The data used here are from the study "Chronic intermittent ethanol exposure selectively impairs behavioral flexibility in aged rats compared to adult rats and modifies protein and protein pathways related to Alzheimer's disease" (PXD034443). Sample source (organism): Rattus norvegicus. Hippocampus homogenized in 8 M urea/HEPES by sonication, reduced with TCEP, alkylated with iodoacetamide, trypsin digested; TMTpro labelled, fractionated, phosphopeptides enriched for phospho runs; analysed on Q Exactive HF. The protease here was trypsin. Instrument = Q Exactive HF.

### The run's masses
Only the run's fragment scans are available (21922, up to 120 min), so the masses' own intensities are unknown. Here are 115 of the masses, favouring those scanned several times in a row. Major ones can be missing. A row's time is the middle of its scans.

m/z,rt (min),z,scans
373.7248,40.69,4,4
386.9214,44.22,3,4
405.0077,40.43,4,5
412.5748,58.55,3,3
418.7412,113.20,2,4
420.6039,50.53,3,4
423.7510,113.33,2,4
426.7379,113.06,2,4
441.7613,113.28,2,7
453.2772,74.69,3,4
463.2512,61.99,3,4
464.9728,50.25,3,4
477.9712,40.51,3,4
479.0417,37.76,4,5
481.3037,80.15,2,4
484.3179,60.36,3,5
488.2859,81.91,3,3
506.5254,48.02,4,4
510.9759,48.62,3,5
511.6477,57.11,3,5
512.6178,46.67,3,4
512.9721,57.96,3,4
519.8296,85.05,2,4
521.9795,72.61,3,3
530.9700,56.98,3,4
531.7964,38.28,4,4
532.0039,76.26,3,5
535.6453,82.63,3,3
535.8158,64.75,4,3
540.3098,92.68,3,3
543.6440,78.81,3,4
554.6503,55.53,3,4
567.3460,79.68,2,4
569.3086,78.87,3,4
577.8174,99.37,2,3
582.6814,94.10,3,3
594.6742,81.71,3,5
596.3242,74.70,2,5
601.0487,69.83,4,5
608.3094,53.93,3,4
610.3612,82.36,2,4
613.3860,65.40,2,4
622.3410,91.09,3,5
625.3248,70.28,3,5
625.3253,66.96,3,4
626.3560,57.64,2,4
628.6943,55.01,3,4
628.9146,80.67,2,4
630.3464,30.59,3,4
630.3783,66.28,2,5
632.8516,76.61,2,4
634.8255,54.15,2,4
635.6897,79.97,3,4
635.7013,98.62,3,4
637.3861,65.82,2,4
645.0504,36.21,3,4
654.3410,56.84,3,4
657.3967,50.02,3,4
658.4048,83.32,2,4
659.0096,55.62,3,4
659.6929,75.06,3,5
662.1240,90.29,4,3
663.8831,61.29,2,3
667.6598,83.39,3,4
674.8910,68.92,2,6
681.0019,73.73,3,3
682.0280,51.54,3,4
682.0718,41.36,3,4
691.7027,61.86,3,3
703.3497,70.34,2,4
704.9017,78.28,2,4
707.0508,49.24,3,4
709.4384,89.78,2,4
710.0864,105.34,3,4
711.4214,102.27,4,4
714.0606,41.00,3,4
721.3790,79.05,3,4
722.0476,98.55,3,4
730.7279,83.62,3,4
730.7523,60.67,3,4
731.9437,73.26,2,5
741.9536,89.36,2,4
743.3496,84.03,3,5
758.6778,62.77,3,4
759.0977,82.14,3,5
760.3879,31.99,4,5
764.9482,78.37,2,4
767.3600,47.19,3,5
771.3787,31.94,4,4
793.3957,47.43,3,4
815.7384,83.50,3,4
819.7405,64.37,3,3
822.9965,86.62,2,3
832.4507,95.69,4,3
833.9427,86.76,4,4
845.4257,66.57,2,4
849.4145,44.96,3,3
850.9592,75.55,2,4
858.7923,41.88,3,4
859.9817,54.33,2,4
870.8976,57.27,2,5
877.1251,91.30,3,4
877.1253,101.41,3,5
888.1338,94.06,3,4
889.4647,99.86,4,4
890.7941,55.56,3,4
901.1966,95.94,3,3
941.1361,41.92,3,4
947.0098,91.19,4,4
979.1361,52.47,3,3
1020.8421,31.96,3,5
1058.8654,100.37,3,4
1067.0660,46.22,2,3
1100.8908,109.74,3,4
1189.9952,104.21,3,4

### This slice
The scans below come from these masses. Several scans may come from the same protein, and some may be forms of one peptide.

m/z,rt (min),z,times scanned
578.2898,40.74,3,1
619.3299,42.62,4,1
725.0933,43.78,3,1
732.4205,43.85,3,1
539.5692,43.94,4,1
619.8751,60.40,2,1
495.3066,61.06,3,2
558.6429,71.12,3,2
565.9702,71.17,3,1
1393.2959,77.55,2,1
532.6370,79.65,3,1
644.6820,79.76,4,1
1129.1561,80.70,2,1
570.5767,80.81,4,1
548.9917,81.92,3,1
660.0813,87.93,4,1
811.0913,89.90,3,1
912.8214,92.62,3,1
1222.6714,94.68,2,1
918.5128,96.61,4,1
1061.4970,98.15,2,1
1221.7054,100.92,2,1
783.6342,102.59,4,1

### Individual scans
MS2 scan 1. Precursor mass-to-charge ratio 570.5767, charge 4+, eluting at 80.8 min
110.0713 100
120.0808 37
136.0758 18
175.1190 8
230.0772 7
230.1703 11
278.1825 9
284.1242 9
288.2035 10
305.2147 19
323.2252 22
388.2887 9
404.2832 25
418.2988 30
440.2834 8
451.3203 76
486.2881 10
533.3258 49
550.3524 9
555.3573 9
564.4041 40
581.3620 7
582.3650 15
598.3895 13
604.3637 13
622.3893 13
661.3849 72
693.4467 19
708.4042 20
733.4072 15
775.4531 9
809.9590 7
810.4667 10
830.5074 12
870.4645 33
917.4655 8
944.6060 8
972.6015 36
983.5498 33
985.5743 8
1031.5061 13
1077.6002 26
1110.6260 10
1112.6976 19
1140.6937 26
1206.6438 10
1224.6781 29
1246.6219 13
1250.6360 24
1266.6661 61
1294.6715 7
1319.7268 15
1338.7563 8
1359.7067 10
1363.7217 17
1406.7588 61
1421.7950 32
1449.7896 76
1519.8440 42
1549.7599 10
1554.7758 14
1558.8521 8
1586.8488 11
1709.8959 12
Suggested sequence: [TMTpro]-VEQVLSLEPQHELK[TMTpro] plus a sodium ion in place of a proton (+21.982 Da), site not determined
ID confidence: probable
Other possibilities: -
Protein: Vesicle-associated membrane protein-associated protein B (Vapb, Q9Z269)
Marked peaks:
451.3203 y1
564.4041 y2
693.4467 y3
830.5074 y4
1206.6438 y7
1319.7268 y8
1406.7588 y9
1519.8440 y10
809.9590 y11^2+
404.2832 b1
533.3258 b2
661.3849 b3
1224.6781 b8
1449.7896 b10
1586.8488 b11
1421.7950 a10
1558.8521 a11
110.0713 imm(H)
305.2147 tag ion
810.4667 y11^2+ 13C

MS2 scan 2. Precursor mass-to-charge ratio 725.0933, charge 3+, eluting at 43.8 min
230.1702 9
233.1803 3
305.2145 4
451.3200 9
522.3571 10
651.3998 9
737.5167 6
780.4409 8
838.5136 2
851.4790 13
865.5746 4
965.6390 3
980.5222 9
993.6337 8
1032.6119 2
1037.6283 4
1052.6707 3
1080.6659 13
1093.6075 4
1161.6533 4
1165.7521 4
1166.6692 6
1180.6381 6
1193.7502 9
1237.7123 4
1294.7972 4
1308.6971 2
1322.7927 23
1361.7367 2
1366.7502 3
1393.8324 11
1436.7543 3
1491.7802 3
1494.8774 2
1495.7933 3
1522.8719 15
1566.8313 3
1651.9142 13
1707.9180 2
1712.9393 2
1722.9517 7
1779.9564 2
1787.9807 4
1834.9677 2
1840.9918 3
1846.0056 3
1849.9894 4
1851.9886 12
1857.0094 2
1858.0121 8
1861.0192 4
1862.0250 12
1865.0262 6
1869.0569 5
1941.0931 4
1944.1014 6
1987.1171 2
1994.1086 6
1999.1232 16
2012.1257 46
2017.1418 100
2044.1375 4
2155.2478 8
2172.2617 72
Suggested sequence: [TMTpro]-K[TMTpro]QQSLEAEEAK[TMTpro]
ID confidence: secure
Other possibilities: -
Protein: Drebrin (Dbn1, Q07266)
Marked peaks:
451.3200 y1
522.3571 y2
651.3998 y3
780.4409 y4
851.4790 y5
980.5222 y6
1093.6075 y7
1180.6381 y8
1308.6971 y9
1436.7543 y10
737.5167 b1
865.5746 b2
993.6337 b3
1080.6659 b4
1193.7502 b5
1322.7927 b6
1393.8324 b7
1522.8719 b8
1651.9142 b9
1722.9517 b10
965.6390 a3
1052.6707 a4
1165.7521 a5
1294.7972 a6
1494.8774 a8
305.2145 tag ion

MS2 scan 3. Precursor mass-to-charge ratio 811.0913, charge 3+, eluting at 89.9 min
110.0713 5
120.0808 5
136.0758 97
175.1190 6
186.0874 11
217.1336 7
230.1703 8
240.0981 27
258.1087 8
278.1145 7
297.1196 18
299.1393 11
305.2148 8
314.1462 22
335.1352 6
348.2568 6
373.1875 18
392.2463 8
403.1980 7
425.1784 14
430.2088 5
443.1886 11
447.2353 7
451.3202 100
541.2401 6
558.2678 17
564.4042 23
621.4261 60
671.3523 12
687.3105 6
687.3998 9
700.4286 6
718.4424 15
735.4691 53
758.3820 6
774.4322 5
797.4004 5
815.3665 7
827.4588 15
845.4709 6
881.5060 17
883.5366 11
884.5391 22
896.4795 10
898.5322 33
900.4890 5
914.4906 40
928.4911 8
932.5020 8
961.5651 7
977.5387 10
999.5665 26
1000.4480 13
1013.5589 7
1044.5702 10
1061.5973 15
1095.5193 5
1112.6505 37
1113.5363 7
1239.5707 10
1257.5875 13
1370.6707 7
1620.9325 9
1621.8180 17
Suggested sequence: EQGQPFQGQLSGLYYNGLK[TMTpro]
ID confidence: secure
Other possibilities: -
Protein: Neurexin-1 (Nrxn1, Q63372)
Marked peaks:
451.3202 y1
564.4042 y2
621.4261 y3
735.4691 y4
898.5322 y5
1061.5973 y6
258.1087 b2
443.1886 b4
687.3105 b6
815.3665 b7
1000.4480 b9
1113.5363 b10
1257.5875 b12
1370.6707 b13
718.4424 y4-NH3
881.5060 y5-NH3
1044.5702 y6-NH3
240.0981 b2-H2O
297.1196 b3-H2O
425.1784 b4-H2O
1095.5193 b10-H2O
1239.5707 b12-H2O
186.0874 internal QG
278.1145 internal YN
314.1462 internal QGQ
335.1352 internal YNG
373.1875 internal QPF
430.2088 internal GQPF
558.2678 internal PFQGQ
671.3523 internal PFQGQL
120.0808 imm(F)
136.0758 imm(Y)
305.2148 tag ion

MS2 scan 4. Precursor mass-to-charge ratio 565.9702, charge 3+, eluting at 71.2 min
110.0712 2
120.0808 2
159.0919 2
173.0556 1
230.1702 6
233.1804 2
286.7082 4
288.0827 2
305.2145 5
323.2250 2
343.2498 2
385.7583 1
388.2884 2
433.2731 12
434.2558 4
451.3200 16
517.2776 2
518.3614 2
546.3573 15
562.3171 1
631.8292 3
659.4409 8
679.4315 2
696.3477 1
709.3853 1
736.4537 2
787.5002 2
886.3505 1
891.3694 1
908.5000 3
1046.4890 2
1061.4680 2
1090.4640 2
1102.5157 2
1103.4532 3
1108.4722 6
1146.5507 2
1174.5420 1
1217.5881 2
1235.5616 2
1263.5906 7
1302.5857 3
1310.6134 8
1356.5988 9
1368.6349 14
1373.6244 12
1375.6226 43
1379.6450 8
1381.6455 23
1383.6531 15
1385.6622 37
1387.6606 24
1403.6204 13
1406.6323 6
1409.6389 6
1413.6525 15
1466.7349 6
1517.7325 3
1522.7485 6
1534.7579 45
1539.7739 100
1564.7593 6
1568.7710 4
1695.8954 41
Suggested sequence: [TMTpro]-EQFWEQAK[TMTpro], carrying a sodium ion in place of a proton (+21.982 Da) at an undetermined site
ID confidence: uncertain
Other possibilities: -
Protein: Drebrin (Dbn1, Q07266), if the peptide is right
Marked peaks:
451.3200 y1
631.8292 y7^2+
434.2558 b1
562.3171 b2
709.3853 b3
1046.4890 b5
1174.5420 b6
1146.5507 a6
1695.8954 p
120.0808 imm(F)
159.0919 imm(W)
305.2145 tag ion

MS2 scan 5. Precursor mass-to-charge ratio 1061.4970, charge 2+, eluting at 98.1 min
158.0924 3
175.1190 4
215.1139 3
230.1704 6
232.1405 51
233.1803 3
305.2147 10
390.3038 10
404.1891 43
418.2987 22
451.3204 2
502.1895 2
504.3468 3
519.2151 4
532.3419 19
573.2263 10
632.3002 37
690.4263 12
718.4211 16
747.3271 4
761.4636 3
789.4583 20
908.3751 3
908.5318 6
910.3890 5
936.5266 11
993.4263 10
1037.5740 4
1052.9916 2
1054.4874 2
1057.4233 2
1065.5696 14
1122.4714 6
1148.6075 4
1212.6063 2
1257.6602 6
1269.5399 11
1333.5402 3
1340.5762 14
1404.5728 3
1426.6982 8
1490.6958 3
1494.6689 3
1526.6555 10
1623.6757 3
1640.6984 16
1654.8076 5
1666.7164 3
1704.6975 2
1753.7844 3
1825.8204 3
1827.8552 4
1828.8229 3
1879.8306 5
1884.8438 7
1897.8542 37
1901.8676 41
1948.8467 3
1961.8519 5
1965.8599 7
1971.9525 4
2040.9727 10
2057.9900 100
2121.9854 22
Suggested sequence: [TMTpro]-LNWAFEM[Oxidation]YDLDGDGR
ID confidence: secure
Other possibilities: -
Protein: Hippocalcin-like protein 4 (Hpcal4, P35332)
Marked peaks:
175.1190 y1
232.1405 y2
404.1891 y4
519.2151 y5
632.3002 y6
747.3271 y7
910.3890 y8
1057.4233 y9
1333.5402 y11
1404.5728 y12
1704.6975 y14
418.2987 b1
532.3419 b2
718.4211 b3
789.4583 b4
936.5266 b5
1065.5696 b6
1212.6063 b7
1490.6958 b9
158.0924 y1-NH3
215.1139 y2-NH3
502.1895 y5-NH3
993.4263 y9-CH4SO
1122.4714 y10-CH4SO
1269.5399 y11-CH4SO
1340.5762 y12-CH4SO
1526.6555 y13-CH4SO
1640.6984 y14-CH4SO
1148.6075 b7-CH4SO
1426.6982 b9-CH4SO
1654.8076 b11-CH4SO
390.3038 a1
504.3468 a2
690.4263 a3
761.4636 a4
908.5318 a5
1037.5740 a6
1052.9916 p-NH3^2+
2121.9854 p
305.2147 tag ion

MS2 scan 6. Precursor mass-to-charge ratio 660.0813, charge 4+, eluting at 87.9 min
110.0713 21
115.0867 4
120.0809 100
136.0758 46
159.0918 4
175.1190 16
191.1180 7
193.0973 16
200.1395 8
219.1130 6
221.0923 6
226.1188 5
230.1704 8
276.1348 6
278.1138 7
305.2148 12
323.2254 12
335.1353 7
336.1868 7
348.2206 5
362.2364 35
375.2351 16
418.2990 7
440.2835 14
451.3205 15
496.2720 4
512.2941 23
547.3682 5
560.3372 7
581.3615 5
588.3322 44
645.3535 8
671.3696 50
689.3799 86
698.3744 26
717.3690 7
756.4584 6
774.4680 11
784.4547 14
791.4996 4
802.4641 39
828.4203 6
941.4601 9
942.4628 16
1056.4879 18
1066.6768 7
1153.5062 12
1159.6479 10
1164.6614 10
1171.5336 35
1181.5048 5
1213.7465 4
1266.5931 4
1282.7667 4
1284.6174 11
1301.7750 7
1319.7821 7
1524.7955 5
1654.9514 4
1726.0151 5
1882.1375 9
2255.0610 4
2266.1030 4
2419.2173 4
Suggested sequence: [TMTpro]-GPETLFAGYNLNDNEWHTVR
ID confidence: secure
Other possibilities: -
Protein: Neurexin-1 (Nrxn1, Q63372)
Marked peaks:
175.1190 y1
375.2351 y3
512.2941 y4
698.3744 y5
941.4601 y7
1056.4879 y8
362.2364 b1
588.3322 b3
689.3799 b4
802.4641 b5
1153.5062 y9-NH3
1266.5931 y10-NH3
671.3696 b4-H2O
784.4547 b5-H2O
560.3372 a3
774.4680 a5
191.1180 internal FA-CO
193.0973 internal GY-CO
219.1130 internal FA
221.0923 internal GY
276.1348 internal FAG
278.1138 internal YN
335.1353 internal GYN
110.0713 imm(H)
120.0809 imm(F)
136.0758 imm(Y)
159.0918 imm(W)
305.2148 tag ion

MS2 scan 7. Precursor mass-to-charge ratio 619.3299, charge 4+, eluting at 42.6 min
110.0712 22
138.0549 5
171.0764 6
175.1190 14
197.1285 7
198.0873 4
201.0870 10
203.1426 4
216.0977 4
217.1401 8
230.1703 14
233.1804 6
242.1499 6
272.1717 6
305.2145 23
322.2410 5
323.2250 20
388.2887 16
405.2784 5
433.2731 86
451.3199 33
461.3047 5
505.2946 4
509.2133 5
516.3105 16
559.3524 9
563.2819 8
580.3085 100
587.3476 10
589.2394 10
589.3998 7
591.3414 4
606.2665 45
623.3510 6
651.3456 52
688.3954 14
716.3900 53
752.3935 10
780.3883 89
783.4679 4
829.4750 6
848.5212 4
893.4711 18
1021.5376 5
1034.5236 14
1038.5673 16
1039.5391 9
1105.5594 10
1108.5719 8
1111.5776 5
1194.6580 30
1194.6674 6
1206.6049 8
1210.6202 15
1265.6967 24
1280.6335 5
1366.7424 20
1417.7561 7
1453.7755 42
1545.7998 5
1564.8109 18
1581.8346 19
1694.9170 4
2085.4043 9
Suggested sequence: [TMTpro]-QM[Oxidation]AEIQSTAGVK[TMTpro]PSC[Carbamidomethyl]SR
ID confidence: secure
Other possibilities: -
Protein: Neurexin-1 (Nrxn1, Q63372)
Marked peaks:
175.1190 y1
509.2133 y4
606.2665 y5
1038.5673 y6
1194.6580 y8
1265.6967 y9
1366.7424 y10
1453.7755 y11
1581.8346 y12
1694.9170 y13
433.2731 b1
580.3085 b2
651.3456 b3
780.3883 b4
893.4711 b5
1021.5376 b6
1108.5719 b7
589.2394 y5-NH3
1564.8109 y12-NH3
516.3105 b2-CH4SO
563.2819 b2-NH3
587.3476 b3-CH4SO
716.3900 b4-CH4SO
829.4750 b5-CH4SO
405.2784 a1
623.3510 a3
752.3935 a4
198.0873 internal QS-H2O
201.0870 internal AE
216.0977 internal QS
242.1499 internal IQ
589.3998 internal GVK[TMTpro]
305.2145 tag ion

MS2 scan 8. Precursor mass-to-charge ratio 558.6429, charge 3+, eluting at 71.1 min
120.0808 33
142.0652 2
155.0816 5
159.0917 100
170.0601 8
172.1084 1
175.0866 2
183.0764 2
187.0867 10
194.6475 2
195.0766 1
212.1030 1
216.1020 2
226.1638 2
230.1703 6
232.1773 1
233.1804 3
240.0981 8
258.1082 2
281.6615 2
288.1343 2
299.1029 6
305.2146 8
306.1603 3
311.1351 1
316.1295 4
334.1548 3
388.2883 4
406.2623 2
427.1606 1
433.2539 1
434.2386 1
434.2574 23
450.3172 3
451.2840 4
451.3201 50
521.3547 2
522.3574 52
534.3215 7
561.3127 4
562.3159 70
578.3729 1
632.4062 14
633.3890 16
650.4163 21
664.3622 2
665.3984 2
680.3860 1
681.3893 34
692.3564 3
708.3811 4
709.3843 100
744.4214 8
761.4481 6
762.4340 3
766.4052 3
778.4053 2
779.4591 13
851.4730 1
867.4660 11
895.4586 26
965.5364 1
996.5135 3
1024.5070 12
Suggested sequence: [TMTpro]-EQFWEQAK[TMTpro]
ID confidence: secure
Other possibilities: -
Protein: Drebrin (Dbn1, Q07266)
Marked peaks:
451.3201 y1
226.1638 y1^2+
522.3574 y2
650.4163 y3
779.4591 y4
965.5364 y5
434.2574 b1
562.3159 b2
709.3843 b3
895.4586 b4
1024.5070 b5
632.4062 y3-H2O
633.3890 y3-NH3
761.4481 y4-H2O
762.4340 y4-NH3
692.3564 b3-NH3
406.2623 a1
534.3215 a2
681.3893 a3
867.4660 a4
996.5135 a5
240.0981 internal EQ-H2O
258.1082 internal EQ
288.1343 internal WE-CO
306.1603 internal FW-CO
316.1295 internal WE
334.1548 internal FW
120.0808 imm(F)
159.0917 imm(W)
305.2146 tag ion

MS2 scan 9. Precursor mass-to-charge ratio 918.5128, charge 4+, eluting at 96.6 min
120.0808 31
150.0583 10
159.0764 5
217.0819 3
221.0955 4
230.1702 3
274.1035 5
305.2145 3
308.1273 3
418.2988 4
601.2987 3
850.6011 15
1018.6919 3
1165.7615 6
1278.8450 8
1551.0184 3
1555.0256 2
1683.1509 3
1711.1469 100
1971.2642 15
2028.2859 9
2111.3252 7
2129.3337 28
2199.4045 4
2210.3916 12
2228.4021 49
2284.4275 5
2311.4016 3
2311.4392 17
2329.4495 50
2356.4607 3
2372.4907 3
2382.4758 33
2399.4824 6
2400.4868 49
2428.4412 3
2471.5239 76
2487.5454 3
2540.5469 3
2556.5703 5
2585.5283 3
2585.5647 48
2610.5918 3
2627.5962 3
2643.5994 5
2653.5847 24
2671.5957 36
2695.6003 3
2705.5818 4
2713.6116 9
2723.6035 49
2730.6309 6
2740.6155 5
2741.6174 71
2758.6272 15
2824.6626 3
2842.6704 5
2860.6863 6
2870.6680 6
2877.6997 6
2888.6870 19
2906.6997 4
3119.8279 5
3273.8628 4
Suggested sequence: [TMTpro]-LK[TMTpro]PAFIK[TMTpro]PYGTVTAANSSFLTDGASAM
ID confidence: secure
Other possibilities: -
Protein: Trifunctional enzyme subunit beta, mitochondrial (Hadhb, Q60587)
Marked peaks:
150.0583 y1
221.0955 y2
308.1273 y3
418.2988 b1
850.6011 b2
1018.6919 b4
1165.7615 b5
1278.8450 b6
1711.1469 b7
1971.2642 b9
2028.2859 b10
2129.3337 b11
2228.4021 b12
2329.4495 b13
2400.4868 b14
2471.5239 b15
2585.5647 b16
2906.6997 b19
2111.3252 b11-H2O
2210.3916 b12-H2O
2311.4392 b13-H2O
2382.4758 b14-H2O
2741.6174 b18-H2O
2888.6870 b19-H2O
1683.1509 a7
2372.4907 a14
159.0764 internal GT
217.0819 internal TD
274.1035 internal TDG
120.0808 imm(F)
305.2145 tag ion

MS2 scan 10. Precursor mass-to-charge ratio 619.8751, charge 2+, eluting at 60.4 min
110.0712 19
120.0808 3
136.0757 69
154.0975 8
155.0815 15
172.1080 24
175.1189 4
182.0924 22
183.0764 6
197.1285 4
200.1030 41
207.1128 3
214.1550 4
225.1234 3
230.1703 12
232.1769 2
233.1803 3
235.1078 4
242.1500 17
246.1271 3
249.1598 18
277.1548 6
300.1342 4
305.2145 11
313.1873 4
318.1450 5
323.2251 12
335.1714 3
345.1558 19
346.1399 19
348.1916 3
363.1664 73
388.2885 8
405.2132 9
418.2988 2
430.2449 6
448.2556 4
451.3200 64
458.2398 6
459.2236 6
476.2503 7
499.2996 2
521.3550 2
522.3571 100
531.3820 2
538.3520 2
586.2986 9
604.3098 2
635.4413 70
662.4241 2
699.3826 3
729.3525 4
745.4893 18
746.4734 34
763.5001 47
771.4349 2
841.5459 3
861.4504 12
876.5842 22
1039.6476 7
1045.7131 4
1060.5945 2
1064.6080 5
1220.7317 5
Suggested sequence: QAYIQLAK[TMTpro]
ID confidence: secure
Other possibilities: -
Protein: Transcription factor A, mitochondrial (Tfam, Q91ZW1)
Marked peaks:
451.3200 y1
522.3571 y2
635.4413 y3
763.5001 y4
876.5842 y5
1039.6476 y6
200.1030 b2
363.1664 b3
476.2503 b4
604.3098 b5
745.4893 y4-H2O
746.4734 y4-NH3
182.0924 b2-H2O
183.0764 b2-NH3
345.1558 b3-H2O
346.1399 b3-NH3
458.2398 b4-H2O
459.2236 b4-NH3
586.2986 b5-H2O
699.3826 b6-H2O
172.1080 a2
335.1714 a3
448.2556 a4
207.1128 internal AY-CO
214.1550 internal IQ-CO
235.1078 internal AY
242.1500 internal IQ
249.1598 internal YI-CO
277.1548 internal YI
313.1873 internal QLA
348.1916 internal AYI
405.2132 internal YIQ
136.0757 imm(Y)
305.2145 tag ion

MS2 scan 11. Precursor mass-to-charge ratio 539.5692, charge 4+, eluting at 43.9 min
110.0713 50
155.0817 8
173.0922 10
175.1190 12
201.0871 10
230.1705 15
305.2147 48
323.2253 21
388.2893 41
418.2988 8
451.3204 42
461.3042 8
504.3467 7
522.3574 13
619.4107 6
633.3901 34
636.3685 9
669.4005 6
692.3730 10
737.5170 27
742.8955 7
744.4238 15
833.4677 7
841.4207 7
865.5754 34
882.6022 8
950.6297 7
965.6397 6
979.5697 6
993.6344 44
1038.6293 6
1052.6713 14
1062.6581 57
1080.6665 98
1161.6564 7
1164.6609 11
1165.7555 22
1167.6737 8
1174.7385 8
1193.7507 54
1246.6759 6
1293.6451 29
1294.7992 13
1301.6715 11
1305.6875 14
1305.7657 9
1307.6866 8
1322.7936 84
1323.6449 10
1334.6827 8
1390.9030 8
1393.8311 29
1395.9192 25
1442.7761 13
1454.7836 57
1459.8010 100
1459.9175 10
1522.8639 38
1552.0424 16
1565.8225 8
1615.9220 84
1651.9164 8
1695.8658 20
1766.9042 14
Against scan 2, this peptide measures about 18.01 Da lighter. Shared peaks include scan 2's b3, b4, b5, b6, b7, b8, y1 and y2. Shifted by that mass: that scan's y3 to 633.3901, y5 to 833.4677.
Suggested sequence: [TMTpro]-K[TMTpro]QQSLEAEE[Dehydrated]AK[TMTpro]
ID confidence: favoured
Other possibilities: [TMTpro]-K[TMTpro]QQSLEAE[Dehydrated]EAK[TMTpro] (outside chance)
Same sequence; the site is what is uncertain.
Protein: Drebrin (Dbn1, Q07266)
Marked peaks, taking the likeliest candidate:
451.3204 y1
522.3574 y2
633.3901 y3
833.4677 y5
737.5170 b1
865.5754 b2
993.6344 b3
1080.6665 b4
1193.7507 b5
1322.7936 b6
1393.8311 b7
1522.8639 b8
504.3467 y2-H2O
744.4238 y4-H2O
1062.6581 b4-H2O
1305.7657 b6-NH3
965.6397 a3
1052.6713 a4
1165.7555 a5
1294.7992 a6
173.0922 internal EA-CO
201.0871 internal EA
305.2147 tag ion

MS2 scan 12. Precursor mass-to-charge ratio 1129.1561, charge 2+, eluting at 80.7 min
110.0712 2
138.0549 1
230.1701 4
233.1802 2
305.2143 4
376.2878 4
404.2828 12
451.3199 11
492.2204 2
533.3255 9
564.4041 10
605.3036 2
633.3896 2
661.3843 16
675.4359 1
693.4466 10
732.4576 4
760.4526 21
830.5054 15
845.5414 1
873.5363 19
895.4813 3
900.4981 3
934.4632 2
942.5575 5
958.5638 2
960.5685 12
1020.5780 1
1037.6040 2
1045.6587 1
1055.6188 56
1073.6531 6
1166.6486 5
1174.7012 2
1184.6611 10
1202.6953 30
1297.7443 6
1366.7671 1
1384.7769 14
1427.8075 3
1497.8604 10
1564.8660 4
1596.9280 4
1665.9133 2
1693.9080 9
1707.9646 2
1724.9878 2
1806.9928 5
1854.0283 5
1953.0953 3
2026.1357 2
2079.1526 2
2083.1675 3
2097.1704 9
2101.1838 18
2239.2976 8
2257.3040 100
Against scan 1, this peptide measures about 21.98 Da lighter. Recurring here: scan 1's b1, b2, b3, y1, y2, y3 and y4. Shifted by that mass: that scan's b8 to 1202.6953, b10 to 1427.8075, b11 to 1564.8660, y7 to 1184.6611, y8 to 1297.7443.
Suggested sequence: [TMTpro]-VEQVLSLEPQHELK[TMTpro]
ID confidence: secure
Other possibilities: -
Protein: Vesicle-associated membrane protein-associated protein B (Vapb, Q9Z269)
Marked peaks:
451.3199 y1
564.4041 y2
693.4466 y3
830.5054 y4
958.5638 y5
1055.6188 y6
1184.6611 y7
1297.7443 y8
1384.7769 y9
1497.8604 y10
1596.9280 y11
1724.9878 y12
1854.0283 y13
404.2828 b1
533.3255 b2
661.3843 b3
760.4526 b4
873.5363 b5
960.5685 b6
1073.6531 b7
1202.6953 b8
1427.8075 b10
1564.8660 b11
1693.9080 b12
1806.9928 b13
675.4359 y3-H2O
1037.6040 y6-H2O
1166.6486 y7-H2O
1366.7671 y9-H2O
1707.9646 y12-NH3
942.5575 b6-H2O
895.4813 b13-NH3^2+
376.2878 a1
633.3896 a3
732.4576 a4
845.5414 a5
1045.6587 a7
1174.7012 a8
1665.9133 a12
2257.3040 p
492.2204 internal EPQH
605.3036 internal PQHEL
110.0712 imm(H)
305.2143 tag ion

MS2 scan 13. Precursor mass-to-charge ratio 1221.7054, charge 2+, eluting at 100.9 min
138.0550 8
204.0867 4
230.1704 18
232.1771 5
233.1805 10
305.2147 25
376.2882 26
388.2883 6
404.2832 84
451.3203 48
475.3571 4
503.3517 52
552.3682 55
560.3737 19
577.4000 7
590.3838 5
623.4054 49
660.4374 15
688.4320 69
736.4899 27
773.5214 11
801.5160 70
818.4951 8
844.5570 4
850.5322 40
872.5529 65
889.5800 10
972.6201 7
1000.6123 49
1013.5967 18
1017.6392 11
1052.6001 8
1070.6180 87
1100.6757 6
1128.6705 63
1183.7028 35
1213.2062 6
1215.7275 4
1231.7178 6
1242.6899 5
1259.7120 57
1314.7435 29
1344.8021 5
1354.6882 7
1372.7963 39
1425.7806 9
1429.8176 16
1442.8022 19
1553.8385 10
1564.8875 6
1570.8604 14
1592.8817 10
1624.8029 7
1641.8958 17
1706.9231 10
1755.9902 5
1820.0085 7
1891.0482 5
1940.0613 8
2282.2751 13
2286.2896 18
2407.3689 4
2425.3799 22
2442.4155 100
Suggested sequence: [TMTpro]-VVGQLAQQMIGYNLATK[TMTpro]
ID confidence: secure
Other possibilities: -
Protein: Succinate--CoA ligase [GDP-forming] subunit beta, mitochondrial (Suclg2, A0A8I6AHY6)
Marked peaks:
451.3203 y1
552.3682 y2
623.4054 y3
736.4899 y4
850.5322 y5
1013.5967 y6
1070.6180 y7
1183.7028 y8
1314.7435 y9
1442.8022 y10
1570.8604 y11
1641.8958 y12
1940.0613 y15
404.2832 b1
503.3517 b2
560.3737 b3
688.4320 b4
801.5160 b5
872.5529 b6
1000.6123 b7
1128.6705 b8
1259.7120 b9
1372.7963 b10
1429.8176 b11
1592.8817 b12
1706.9231 b13
1820.0085 b14
1891.0482 b15
1052.6001 y7-H2O
1425.7806 y10-NH3
1553.8385 y11-NH3
1242.6899 b9-NH3
376.2882 a1
475.3571 a2
660.4374 a4
773.5214 a5
844.5570 a6
972.6201 a7
1100.6757 a8
1231.7178 a9
1344.8021 a10
1564.8875 a12
2442.4155 p
305.2147 tag ion

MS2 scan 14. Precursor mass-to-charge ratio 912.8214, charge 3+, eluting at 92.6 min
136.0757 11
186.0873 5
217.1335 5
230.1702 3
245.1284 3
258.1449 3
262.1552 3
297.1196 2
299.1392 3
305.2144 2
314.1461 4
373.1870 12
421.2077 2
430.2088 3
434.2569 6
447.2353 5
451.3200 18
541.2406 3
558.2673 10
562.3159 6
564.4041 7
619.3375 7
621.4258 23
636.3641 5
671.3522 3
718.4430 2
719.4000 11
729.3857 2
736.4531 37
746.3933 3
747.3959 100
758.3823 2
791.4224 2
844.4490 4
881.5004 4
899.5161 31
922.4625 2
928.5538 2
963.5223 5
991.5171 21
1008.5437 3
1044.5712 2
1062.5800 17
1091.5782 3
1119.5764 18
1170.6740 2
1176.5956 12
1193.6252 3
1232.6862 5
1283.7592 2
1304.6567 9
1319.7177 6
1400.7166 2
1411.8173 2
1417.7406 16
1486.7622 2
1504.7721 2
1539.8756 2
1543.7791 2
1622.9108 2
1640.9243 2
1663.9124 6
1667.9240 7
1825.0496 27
Against scan 3, the neutral mass is about 305.19 Da heavier. Recurring here: scan 3's y1, y2 and y3.
Suggested sequence: [TMTpro]-EQGQPFQGQLSGLYYN[Deamidated]GLK[TMTpro]
ID confidence: secure
Other possibilities: -
Protein: Neurexin-1 (Nrxn1, Q63372)
Marked peaks:
451.3200 y1
564.4041 y2
621.4258 y3
736.4531 y4
899.5161 y5
1062.5800 y6
1232.6862 y8
1319.7177 y9
434.2569 b1
562.3159 b2
619.3375 b3
747.3959 b4
844.4490 b5
991.5171 b6
1119.5764 b7
1176.5956 b8
1304.6567 b9
1417.7406 b10
1504.7721 b11
718.4430 y4-H2O
729.3857 b4-H2O
1400.7166 b10-NH3
1486.7622 b11-H2O
1543.7791 b12-H2O
719.4000 a4
963.5223 a6
1091.5782 a7
186.0873 internal QG
217.1335 internal PF-CO
245.1284 internal PF
258.1449 internal LSG
314.1461 internal QGQ
373.1870 internal QPF
421.2077 internal SGLY
430.2088 internal GQPF
558.2673 internal PFQGQ
671.3522 internal PFQGQL
136.0757 imm(Y)
305.2144 tag ion

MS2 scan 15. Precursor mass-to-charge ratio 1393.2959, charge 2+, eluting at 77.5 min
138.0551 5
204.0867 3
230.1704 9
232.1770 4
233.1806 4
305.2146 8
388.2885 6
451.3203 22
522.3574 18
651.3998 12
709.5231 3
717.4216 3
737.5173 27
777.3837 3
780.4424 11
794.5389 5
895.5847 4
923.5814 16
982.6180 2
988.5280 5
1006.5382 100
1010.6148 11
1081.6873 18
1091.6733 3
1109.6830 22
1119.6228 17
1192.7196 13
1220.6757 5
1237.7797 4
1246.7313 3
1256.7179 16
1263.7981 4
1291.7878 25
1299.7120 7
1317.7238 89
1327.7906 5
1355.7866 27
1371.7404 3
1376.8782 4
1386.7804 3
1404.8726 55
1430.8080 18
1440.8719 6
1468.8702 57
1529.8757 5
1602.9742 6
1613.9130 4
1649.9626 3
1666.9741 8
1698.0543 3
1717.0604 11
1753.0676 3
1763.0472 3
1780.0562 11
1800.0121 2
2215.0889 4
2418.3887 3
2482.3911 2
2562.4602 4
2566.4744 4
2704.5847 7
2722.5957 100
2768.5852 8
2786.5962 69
Suggested sequence: [TMTpro]-K[TMTpro]GESVM[Oxidation]VLPTLPEEEAK[TMTpro]
ID confidence: secure
Other possibilities: -
Protein: Peroxiredoxin-6 (Prdx6, O35244)
Marked peaks:
451.3203 y1
522.3574 y2
651.3998 y3
780.4424 y4
1006.5382 y6
1119.6228 y7
1220.6757 y8
1317.7238 y9
1430.8080 y10
1529.8757 y11
737.5173 b1
794.5389 b2
923.5814 b3
1010.6148 b4
1109.6830 b5
1256.7179 b6
1355.7866 b7
1468.8702 b8
1666.9741 b10
1780.0562 b11
988.5280 y6-H2O
1299.7120 y9-H2O
1091.6733 b5-H2O
1192.7196 b6-CH4SO
1291.7878 b7-CH4SO
1404.8726 b8-CH4SO
1602.9742 b10-CH4SO
709.5231 a1
895.5847 a3
982.6180 a4
1081.6873 a5
1327.7906 a7
1440.8719 a8
305.2146 tag ion

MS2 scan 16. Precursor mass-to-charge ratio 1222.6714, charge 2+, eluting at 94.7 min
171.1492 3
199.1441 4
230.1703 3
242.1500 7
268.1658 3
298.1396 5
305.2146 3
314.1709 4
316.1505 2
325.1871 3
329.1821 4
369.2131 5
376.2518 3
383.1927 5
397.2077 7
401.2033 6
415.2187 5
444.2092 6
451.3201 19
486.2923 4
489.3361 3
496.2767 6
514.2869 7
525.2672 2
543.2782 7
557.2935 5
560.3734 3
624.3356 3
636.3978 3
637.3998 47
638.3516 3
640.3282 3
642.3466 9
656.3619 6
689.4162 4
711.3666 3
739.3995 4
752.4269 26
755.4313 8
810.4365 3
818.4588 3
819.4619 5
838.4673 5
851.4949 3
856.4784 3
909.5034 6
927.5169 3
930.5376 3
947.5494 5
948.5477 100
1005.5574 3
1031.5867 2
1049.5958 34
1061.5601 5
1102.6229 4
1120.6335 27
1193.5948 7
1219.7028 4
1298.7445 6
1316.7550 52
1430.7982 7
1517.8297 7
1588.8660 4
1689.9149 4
Suggested sequence: VVDSLQLTASNPVATPVDWK[TMTpro]
ID confidence: secure
Other possibilities: -
Protein: Peroxiredoxin-6 (Prdx6, O35244)
Marked peaks:
451.3201 y1
637.3998 y2
752.4269 y3
851.4949 y4
948.5477 y5
1049.5958 y6
1120.6335 y7
1219.7028 y8
1316.7550 y9
1430.7982 y10
1517.8297 y11
1588.8660 y12
1689.9149 y13
199.1441 b2
314.1709 b3
401.2033 b4
514.2869 b5
642.3466 b6
755.4313 b7
856.4784 b8
927.5169 b9
930.5376 y5-H2O
1031.5867 y6-H2O
1102.6229 y7-H2O
1298.7445 y9-H2O
383.1927 b4-H2O
496.2767 b5-H2O
624.3356 b6-H2O
838.4673 b8-H2O
909.5034 b9-H2O
171.1492 a2
486.2923 a5
242.1500 internal LQ
268.1658 internal PVA
298.1396 internal DSL-H2O
316.1505 internal DSL
329.1821 internal SLQ
369.2131 internal PVAT
415.2187 internal VDSL
444.2092 internal DSLQ
305.2146 tag ion

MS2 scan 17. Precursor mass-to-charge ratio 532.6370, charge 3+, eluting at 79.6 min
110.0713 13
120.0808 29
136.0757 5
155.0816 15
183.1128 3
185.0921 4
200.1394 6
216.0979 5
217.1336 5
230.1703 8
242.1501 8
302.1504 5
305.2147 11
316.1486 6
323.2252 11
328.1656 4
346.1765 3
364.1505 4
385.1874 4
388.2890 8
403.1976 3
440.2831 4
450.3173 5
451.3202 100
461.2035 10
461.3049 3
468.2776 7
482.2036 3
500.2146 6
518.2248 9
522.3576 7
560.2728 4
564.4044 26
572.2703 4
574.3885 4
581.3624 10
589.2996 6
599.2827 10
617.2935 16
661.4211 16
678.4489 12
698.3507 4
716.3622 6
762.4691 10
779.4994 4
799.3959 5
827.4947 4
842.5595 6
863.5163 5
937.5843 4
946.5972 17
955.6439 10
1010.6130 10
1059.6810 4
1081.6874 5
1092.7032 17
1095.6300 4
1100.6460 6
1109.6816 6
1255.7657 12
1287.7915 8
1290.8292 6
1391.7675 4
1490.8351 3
Suggested sequence: GPFTDVVTTNLK[TMTpro]
ID confidence: secure
Other possibilities: -
Protein: Vesicle-associated membrane protein-associated protein B (Vapb, Q9Z269) (or a close relative)
Marked peaks:
451.3202 y1
564.4044 y2
678.4489 y3
779.4994 y4
155.0816 b2
302.1504 b3
403.1976 b4
518.2248 b5
617.2935 b6
716.3622 b7
661.4211 y3-NH3
762.4691 y4-NH3
863.5163 y5-NH3
385.1874 b4-H2O
500.2146 b5-H2O
599.2827 b6-H2O
698.3507 b7-H2O
799.3959 b8-H2O
589.2996 a6
216.0979 internal TN
316.1486 internal TDV
328.1656 internal PFT-H2O
346.1765 internal PFT
364.1505 internal FTD
461.2035 internal PFTD
560.2728 internal PFTDV
120.0808 imm(F)
305.2147 tag ion

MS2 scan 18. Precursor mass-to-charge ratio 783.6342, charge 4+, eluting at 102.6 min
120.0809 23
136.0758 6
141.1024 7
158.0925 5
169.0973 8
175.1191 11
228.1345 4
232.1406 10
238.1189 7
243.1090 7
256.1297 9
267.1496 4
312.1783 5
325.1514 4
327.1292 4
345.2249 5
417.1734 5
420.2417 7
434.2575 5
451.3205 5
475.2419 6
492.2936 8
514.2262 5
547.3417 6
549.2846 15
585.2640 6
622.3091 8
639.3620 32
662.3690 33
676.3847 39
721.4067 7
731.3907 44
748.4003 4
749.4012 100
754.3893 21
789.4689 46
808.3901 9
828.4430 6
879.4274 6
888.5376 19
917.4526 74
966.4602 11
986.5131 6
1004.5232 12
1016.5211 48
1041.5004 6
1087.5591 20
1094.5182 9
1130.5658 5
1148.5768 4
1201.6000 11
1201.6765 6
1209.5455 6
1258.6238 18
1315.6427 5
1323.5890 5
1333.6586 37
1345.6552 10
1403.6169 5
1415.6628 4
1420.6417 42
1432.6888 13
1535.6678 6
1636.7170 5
Suggested sequence: [TMTpro]-ELELVQNAFFTDPNDQSAWFYHR
ID confidence: secure
Other possibilities: -
Protein: Geranylgeranyl transferase type-2 subunit alpha (Rabggta, Q08602)
Marked peaks:
175.1191 y1
312.1783 y2
475.2419 y3
622.3091 y4
808.3901 y5
879.4274 y6
966.4602 y7
1094.5182 y8
1209.5455 y9
1323.5890 y10
1420.6417 y11
1535.6678 y12
1636.7170 y13
434.2575 b1
547.3417 b2
676.3847 b3
789.4689 b4
888.5376 b5
1201.6765 b8
158.0925 y1-NH3
1403.6169 y11-NH3
327.1292 internal DPN
120.0809 imm(F)
136.0758 imm(Y)
Apparently also in the isolation window: [TMTpro]-DELSPASSGNAVYDFFIGR, charge 3, m/z 783.73; its peaks: y2 232.1406, y3 345.2249, y4 492.2936, b2 549.2846, y5 639.3620, b3 662.3690, b4 749.4012, y6 754.3893, y7 917.4526, b7 1004.5232, y8 1016.5211, y9 1087.5591, b9 1148.5768, y10 1201.6000, y11 1258.6238, b11 1333.6586, y12 1345.6552, y13 1432.6888

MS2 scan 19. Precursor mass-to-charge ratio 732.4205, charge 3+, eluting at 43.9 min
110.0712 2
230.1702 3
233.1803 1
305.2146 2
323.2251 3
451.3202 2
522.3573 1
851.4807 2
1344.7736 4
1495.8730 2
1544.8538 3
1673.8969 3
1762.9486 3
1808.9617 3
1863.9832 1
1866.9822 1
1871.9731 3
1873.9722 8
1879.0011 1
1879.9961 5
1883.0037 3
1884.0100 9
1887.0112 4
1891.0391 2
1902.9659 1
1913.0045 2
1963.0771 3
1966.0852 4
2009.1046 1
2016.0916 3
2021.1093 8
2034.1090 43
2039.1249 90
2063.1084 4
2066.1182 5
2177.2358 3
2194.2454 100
Suggested sequence: [TMTpro]-K[TMTpro]QQSLEAEEAK[TMTpro] plus a sodium ion in place of a proton (+21.982 Da), site not determined
ID confidence: uncertain
Other possibilities: -
Protein: Drebrin (Dbn1, Q07266), if the peptide is right
Marked peaks:
451.3202 y1
522.3573 y2
851.4807 y5
1344.7736 b6
1544.8538 b8
1673.8969 b9
305.2146 tag ion

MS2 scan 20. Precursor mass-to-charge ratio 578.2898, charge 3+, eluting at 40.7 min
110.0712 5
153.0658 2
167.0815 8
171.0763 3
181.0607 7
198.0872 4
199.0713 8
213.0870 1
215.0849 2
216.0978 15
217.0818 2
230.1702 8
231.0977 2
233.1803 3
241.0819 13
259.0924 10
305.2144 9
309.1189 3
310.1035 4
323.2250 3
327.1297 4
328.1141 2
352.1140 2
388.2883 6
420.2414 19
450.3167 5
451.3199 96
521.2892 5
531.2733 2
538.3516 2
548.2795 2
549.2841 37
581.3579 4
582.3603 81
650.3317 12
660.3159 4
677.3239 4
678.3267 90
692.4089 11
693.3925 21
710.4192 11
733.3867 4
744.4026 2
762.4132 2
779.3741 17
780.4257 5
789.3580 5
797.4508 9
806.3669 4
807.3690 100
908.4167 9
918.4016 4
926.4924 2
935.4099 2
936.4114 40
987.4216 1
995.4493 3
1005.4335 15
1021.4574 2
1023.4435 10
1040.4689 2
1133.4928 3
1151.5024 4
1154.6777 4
Suggested sequence: [TMTpro]-DEEEESQMK[TMTpro]
ID confidence: secure
Other possibilities: -
Protein: Drebrin (Dbn1, Q07266)
Marked peaks:
451.3199 y1
582.3603 y2
710.4192 y3
797.4508 y4
926.4924 y5
420.2414 b1
549.2841 b2
678.3267 b3
807.3690 b4
936.4114 b5
1023.4435 b6
1151.5024 b7
692.4089 y3-H2O
693.3925 y3-NH3
780.4257 y4-NH3
531.2733 b2-H2O
660.3159 b3-H2O
789.3580 b4-H2O
918.4016 b5-H2O
1005.4335 b6-H2O
1133.4928 b7-H2O
521.2892 a2
650.3317 a3
779.3741 a4
908.4167 a5
995.4493 a6
198.0872 internal SQ-H2O
199.0713 internal ES-H2O
216.0978 internal SQ
217.0818 internal ES
231.0977 internal EE-CO
241.0819 internal EE-H2O
259.0924 internal EE
305.2144 tag ion

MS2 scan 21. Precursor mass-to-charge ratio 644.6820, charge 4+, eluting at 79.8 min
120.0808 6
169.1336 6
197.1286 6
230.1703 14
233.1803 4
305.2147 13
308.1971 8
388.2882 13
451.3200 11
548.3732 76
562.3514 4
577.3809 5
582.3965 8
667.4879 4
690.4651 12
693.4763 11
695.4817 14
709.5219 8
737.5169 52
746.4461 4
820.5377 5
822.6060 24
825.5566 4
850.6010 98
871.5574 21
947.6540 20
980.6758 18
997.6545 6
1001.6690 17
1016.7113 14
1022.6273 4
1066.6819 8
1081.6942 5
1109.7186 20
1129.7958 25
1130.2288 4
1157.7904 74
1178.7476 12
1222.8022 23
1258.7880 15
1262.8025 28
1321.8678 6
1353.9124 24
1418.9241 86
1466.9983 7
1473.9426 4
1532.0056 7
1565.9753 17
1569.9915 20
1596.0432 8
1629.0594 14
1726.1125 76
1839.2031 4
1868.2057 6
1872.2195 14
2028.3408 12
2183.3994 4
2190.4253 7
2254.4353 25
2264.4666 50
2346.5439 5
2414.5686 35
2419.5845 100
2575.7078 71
Suggested sequence: [TMTpro]-K[TMTpro]LPPLPVIEK[TMTpro]PK[TMTpro]
ID confidence: secure
Other possibilities: -
Protein: Double-stranded RNA-binding protein Staufen homolog 2 (Stau2, Q68SB1)
Marked peaks:
451.3200 y1
548.3732 y2
980.6758 y3
1109.7186 y4
1222.8022 y5
1321.8678 y6
1418.9241 y7
1532.0056 y8
1629.0594 y9
1726.1125 y10
1839.2031 y11
737.5169 b1
850.6010 b2
947.6540 b3
1157.7904 b5
1353.9124 b7
1466.9983 b8
1596.0432 b9
2028.3408 b10
709.5219 a1
822.6060 a2
1129.7958 a5
2575.7078 p
169.1336 internal PV-CO
197.1286 internal PV
308.1971 internal LPP
562.3514 internal EK[TMTpro]
871.5574 internal PVIEK[TMTpro]
305.2147 tag ion

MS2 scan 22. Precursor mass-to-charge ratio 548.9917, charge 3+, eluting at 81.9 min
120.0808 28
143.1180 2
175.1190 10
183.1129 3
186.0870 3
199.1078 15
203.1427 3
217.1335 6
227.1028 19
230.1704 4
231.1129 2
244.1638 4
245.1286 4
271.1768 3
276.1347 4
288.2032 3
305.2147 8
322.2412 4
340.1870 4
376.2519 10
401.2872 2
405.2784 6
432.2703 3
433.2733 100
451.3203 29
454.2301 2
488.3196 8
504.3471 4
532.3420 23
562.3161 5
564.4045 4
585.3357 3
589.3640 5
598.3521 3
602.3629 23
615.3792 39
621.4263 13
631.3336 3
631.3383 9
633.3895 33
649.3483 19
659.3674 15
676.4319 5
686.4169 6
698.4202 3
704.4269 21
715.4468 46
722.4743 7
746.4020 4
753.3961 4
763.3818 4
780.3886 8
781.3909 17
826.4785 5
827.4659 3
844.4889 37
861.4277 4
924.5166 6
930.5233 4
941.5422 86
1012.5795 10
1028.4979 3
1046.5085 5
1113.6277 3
Suggested sequence: [TMTpro]-QVTAPELNSIIR
ID confidence: secure
Other possibilities: -
Protein: TLE family member 5 (Tle5, P63003)
Marked peaks:
175.1190 y1
288.2032 y2
401.2872 y3
488.3196 y4
602.3629 y5
715.4468 y6
844.4889 y7
941.5422 y8
1012.5795 y9
1113.6277 y10
433.2733 b1
532.3420 b2
633.3895 b3
704.4269 b4
930.5233 b6
271.1768 y2-NH3
585.3357 y5-NH3
698.4202 y6-NH3
826.4785 y7-H2O
827.4659 y7-NH3
924.5166 y8-NH3
615.3792 b3-H2O
686.4169 b4-H2O
405.2784 a1
504.3471 a2
676.4319 a4
199.1078 internal PE-CO
227.1028 internal PE
340.1870 internal PEL
454.2301 internal PELN
305.2147 tag ion

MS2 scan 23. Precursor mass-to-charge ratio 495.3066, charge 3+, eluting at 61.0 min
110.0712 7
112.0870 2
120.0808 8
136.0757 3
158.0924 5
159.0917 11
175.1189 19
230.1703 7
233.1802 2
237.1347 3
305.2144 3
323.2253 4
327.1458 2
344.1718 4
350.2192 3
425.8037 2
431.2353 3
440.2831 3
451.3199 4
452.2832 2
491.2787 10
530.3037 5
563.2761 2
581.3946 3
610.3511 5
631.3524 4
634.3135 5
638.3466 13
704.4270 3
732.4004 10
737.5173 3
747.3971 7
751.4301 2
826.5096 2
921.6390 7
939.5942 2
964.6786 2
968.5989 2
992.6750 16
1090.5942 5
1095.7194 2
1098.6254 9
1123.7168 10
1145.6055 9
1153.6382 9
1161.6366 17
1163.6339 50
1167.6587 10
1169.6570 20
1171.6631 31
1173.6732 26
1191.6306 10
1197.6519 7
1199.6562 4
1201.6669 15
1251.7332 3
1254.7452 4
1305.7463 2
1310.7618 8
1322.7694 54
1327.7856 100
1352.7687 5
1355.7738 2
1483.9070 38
Suggested sequence: [TMTpro]-K[TMTpro]IAAMWR
ID confidence: probable
Other possibilities: -
Protein: Transcription factor A, mitochondrial (Tfam, Q91ZW1)
Marked peaks:
175.1189 y1
563.2761 y4
634.3135 y5
747.3971 y6
737.5173 b1
425.8037 b2^2+
921.6390 b3
992.6750 b4
1123.7168 b5
158.0924 y1-NH3
344.1718 y2-NH3
964.6786 a4
1095.7194 a5
1483.9070 p
112.0870 imm(R-NH3)
159.0917 imm(W)
305.2144 tag ion

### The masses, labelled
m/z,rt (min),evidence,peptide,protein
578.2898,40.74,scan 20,[TMTpro]-DEEEESQMK[TMTpro],Dbn1
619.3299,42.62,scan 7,[TMTpro]-QM[Oxidation]AEIQSTAGVK[TMTpro]PSC[Carbamidomethyl]SR,Nrxn1
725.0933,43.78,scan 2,[TMTpro]-K[TMTpro]QQSLEAEEAK[TMTpro],Dbn1
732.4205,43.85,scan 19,[TMTpro]-K[TMTpro]QQSLEAEEAK[TMTpro] with a sodium ion in place of a proton (+21.982 Da) (unlocalised) (only a guess),"Dbn1, if the peptide is right"
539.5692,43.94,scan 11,[TMTpro]-K[TMTpro]QQSLEAEE[Dehydrated]AK[TMTpro] (site uncertain),Dbn1
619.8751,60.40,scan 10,QAYIQLAK[TMTpro],Tfam
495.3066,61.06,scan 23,[TMTpro]-K[TMTpro]IAAMWR,Tfam
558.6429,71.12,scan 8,[TMTpro]-EQFWEQAK[TMTpro],Dbn1
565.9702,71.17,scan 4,"[TMTpro]-EQFWEQAK[TMTpro] plus a sodium ion in place of a proton (+21.982 Da), site not determined (only a guess)","Dbn1, if the peptide is right"
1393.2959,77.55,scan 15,[TMTpro]-K[TMTpro]GESVM[Oxidation]VLPTLPEEEAK[TMTpro],Prdx6
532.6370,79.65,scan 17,GPFTDVVTTNLK[TMTpro],Vapb (or a close relative)
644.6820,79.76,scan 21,[TMTpro]-K[TMTpro]LPPLPVIEK[TMTpro]PK[TMTpro],Stau2
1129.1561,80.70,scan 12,[TMTpro]-VEQVLSLEPQHELK[TMTpro],Vapb
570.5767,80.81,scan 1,"[TMTpro]-VEQVLSLEPQHELK[TMTpro] and a sodium ion in place of a proton (+21.982 Da), position not fixed by the fragments",Vapb
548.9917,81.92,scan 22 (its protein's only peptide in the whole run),[TMTpro]-QVTAPELNSIIR,Tle5 (rests on one peptide)
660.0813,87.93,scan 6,[TMTpro]-GPETLFAGYNLNDNEWHTVR,Nrxn1
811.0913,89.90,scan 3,EQGQPFQGQLSGLYYNGLK[TMTpro],Nrxn1
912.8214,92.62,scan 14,[TMTpro]-EQGQPFQGQLSGLYYN[Deamidated]GLK[TMTpro],Nrxn1
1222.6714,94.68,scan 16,VVDSLQLTASNPVATPVDWK[TMTpro],Prdx6
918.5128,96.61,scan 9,[TMTpro]-LK[TMTpro]PAFIK[TMTpro]PYGTVTAANSSFLTDGASAM,Hadhb
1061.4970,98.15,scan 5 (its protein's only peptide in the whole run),[TMTpro]-LNWAFEM[Oxidation]YDLDGDGR,Hpcal4 (rests on one peptide)
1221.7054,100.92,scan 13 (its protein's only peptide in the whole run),[TMTpro]-VVGQLAQQMIGYNLATK[TMTpro],Suclg2 (rests on one peptide)
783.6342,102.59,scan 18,[TMTpro]-ELELVQNAFFTDPNDQSAWFYHR,Rabggta

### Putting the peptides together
- Scans 1, 12 and 17: 2 peptides of Vesicle-associated membrane protein-associated protein B (Vapb, Q9Z269). These scans cover residues 4-17 and 20-31 of its 243 residues. 1 of the peptides could also come from a close relative.
- Scans 2, 8, 11 and 20: 3 peptides of Drebrin (Dbn1, Q07266). These scans cover residues 178-185, 238-248 and 262-270 of its 707 residues. Scans 4 and 19 may belong here too.
- Scans 3, 6, 7 and 14: 3 peptides of Neurexin-1 (Nrxn1, Q63372). These scans cover residues 681-697, 817-836 and 1311-1329 of its 1530 residues.
- Scans 10 and 23: 2 peptides of Transcription factor A, mitochondrial (Tfam, Q91ZW1). These scans cover residues 82-88 and 197-204 of its 244 residues.
- Scans 15 and 16: 2 peptides of Peroxiredoxin-6 (Prdx6, O35244). These scans cover residues 163-199 of its 224 residues.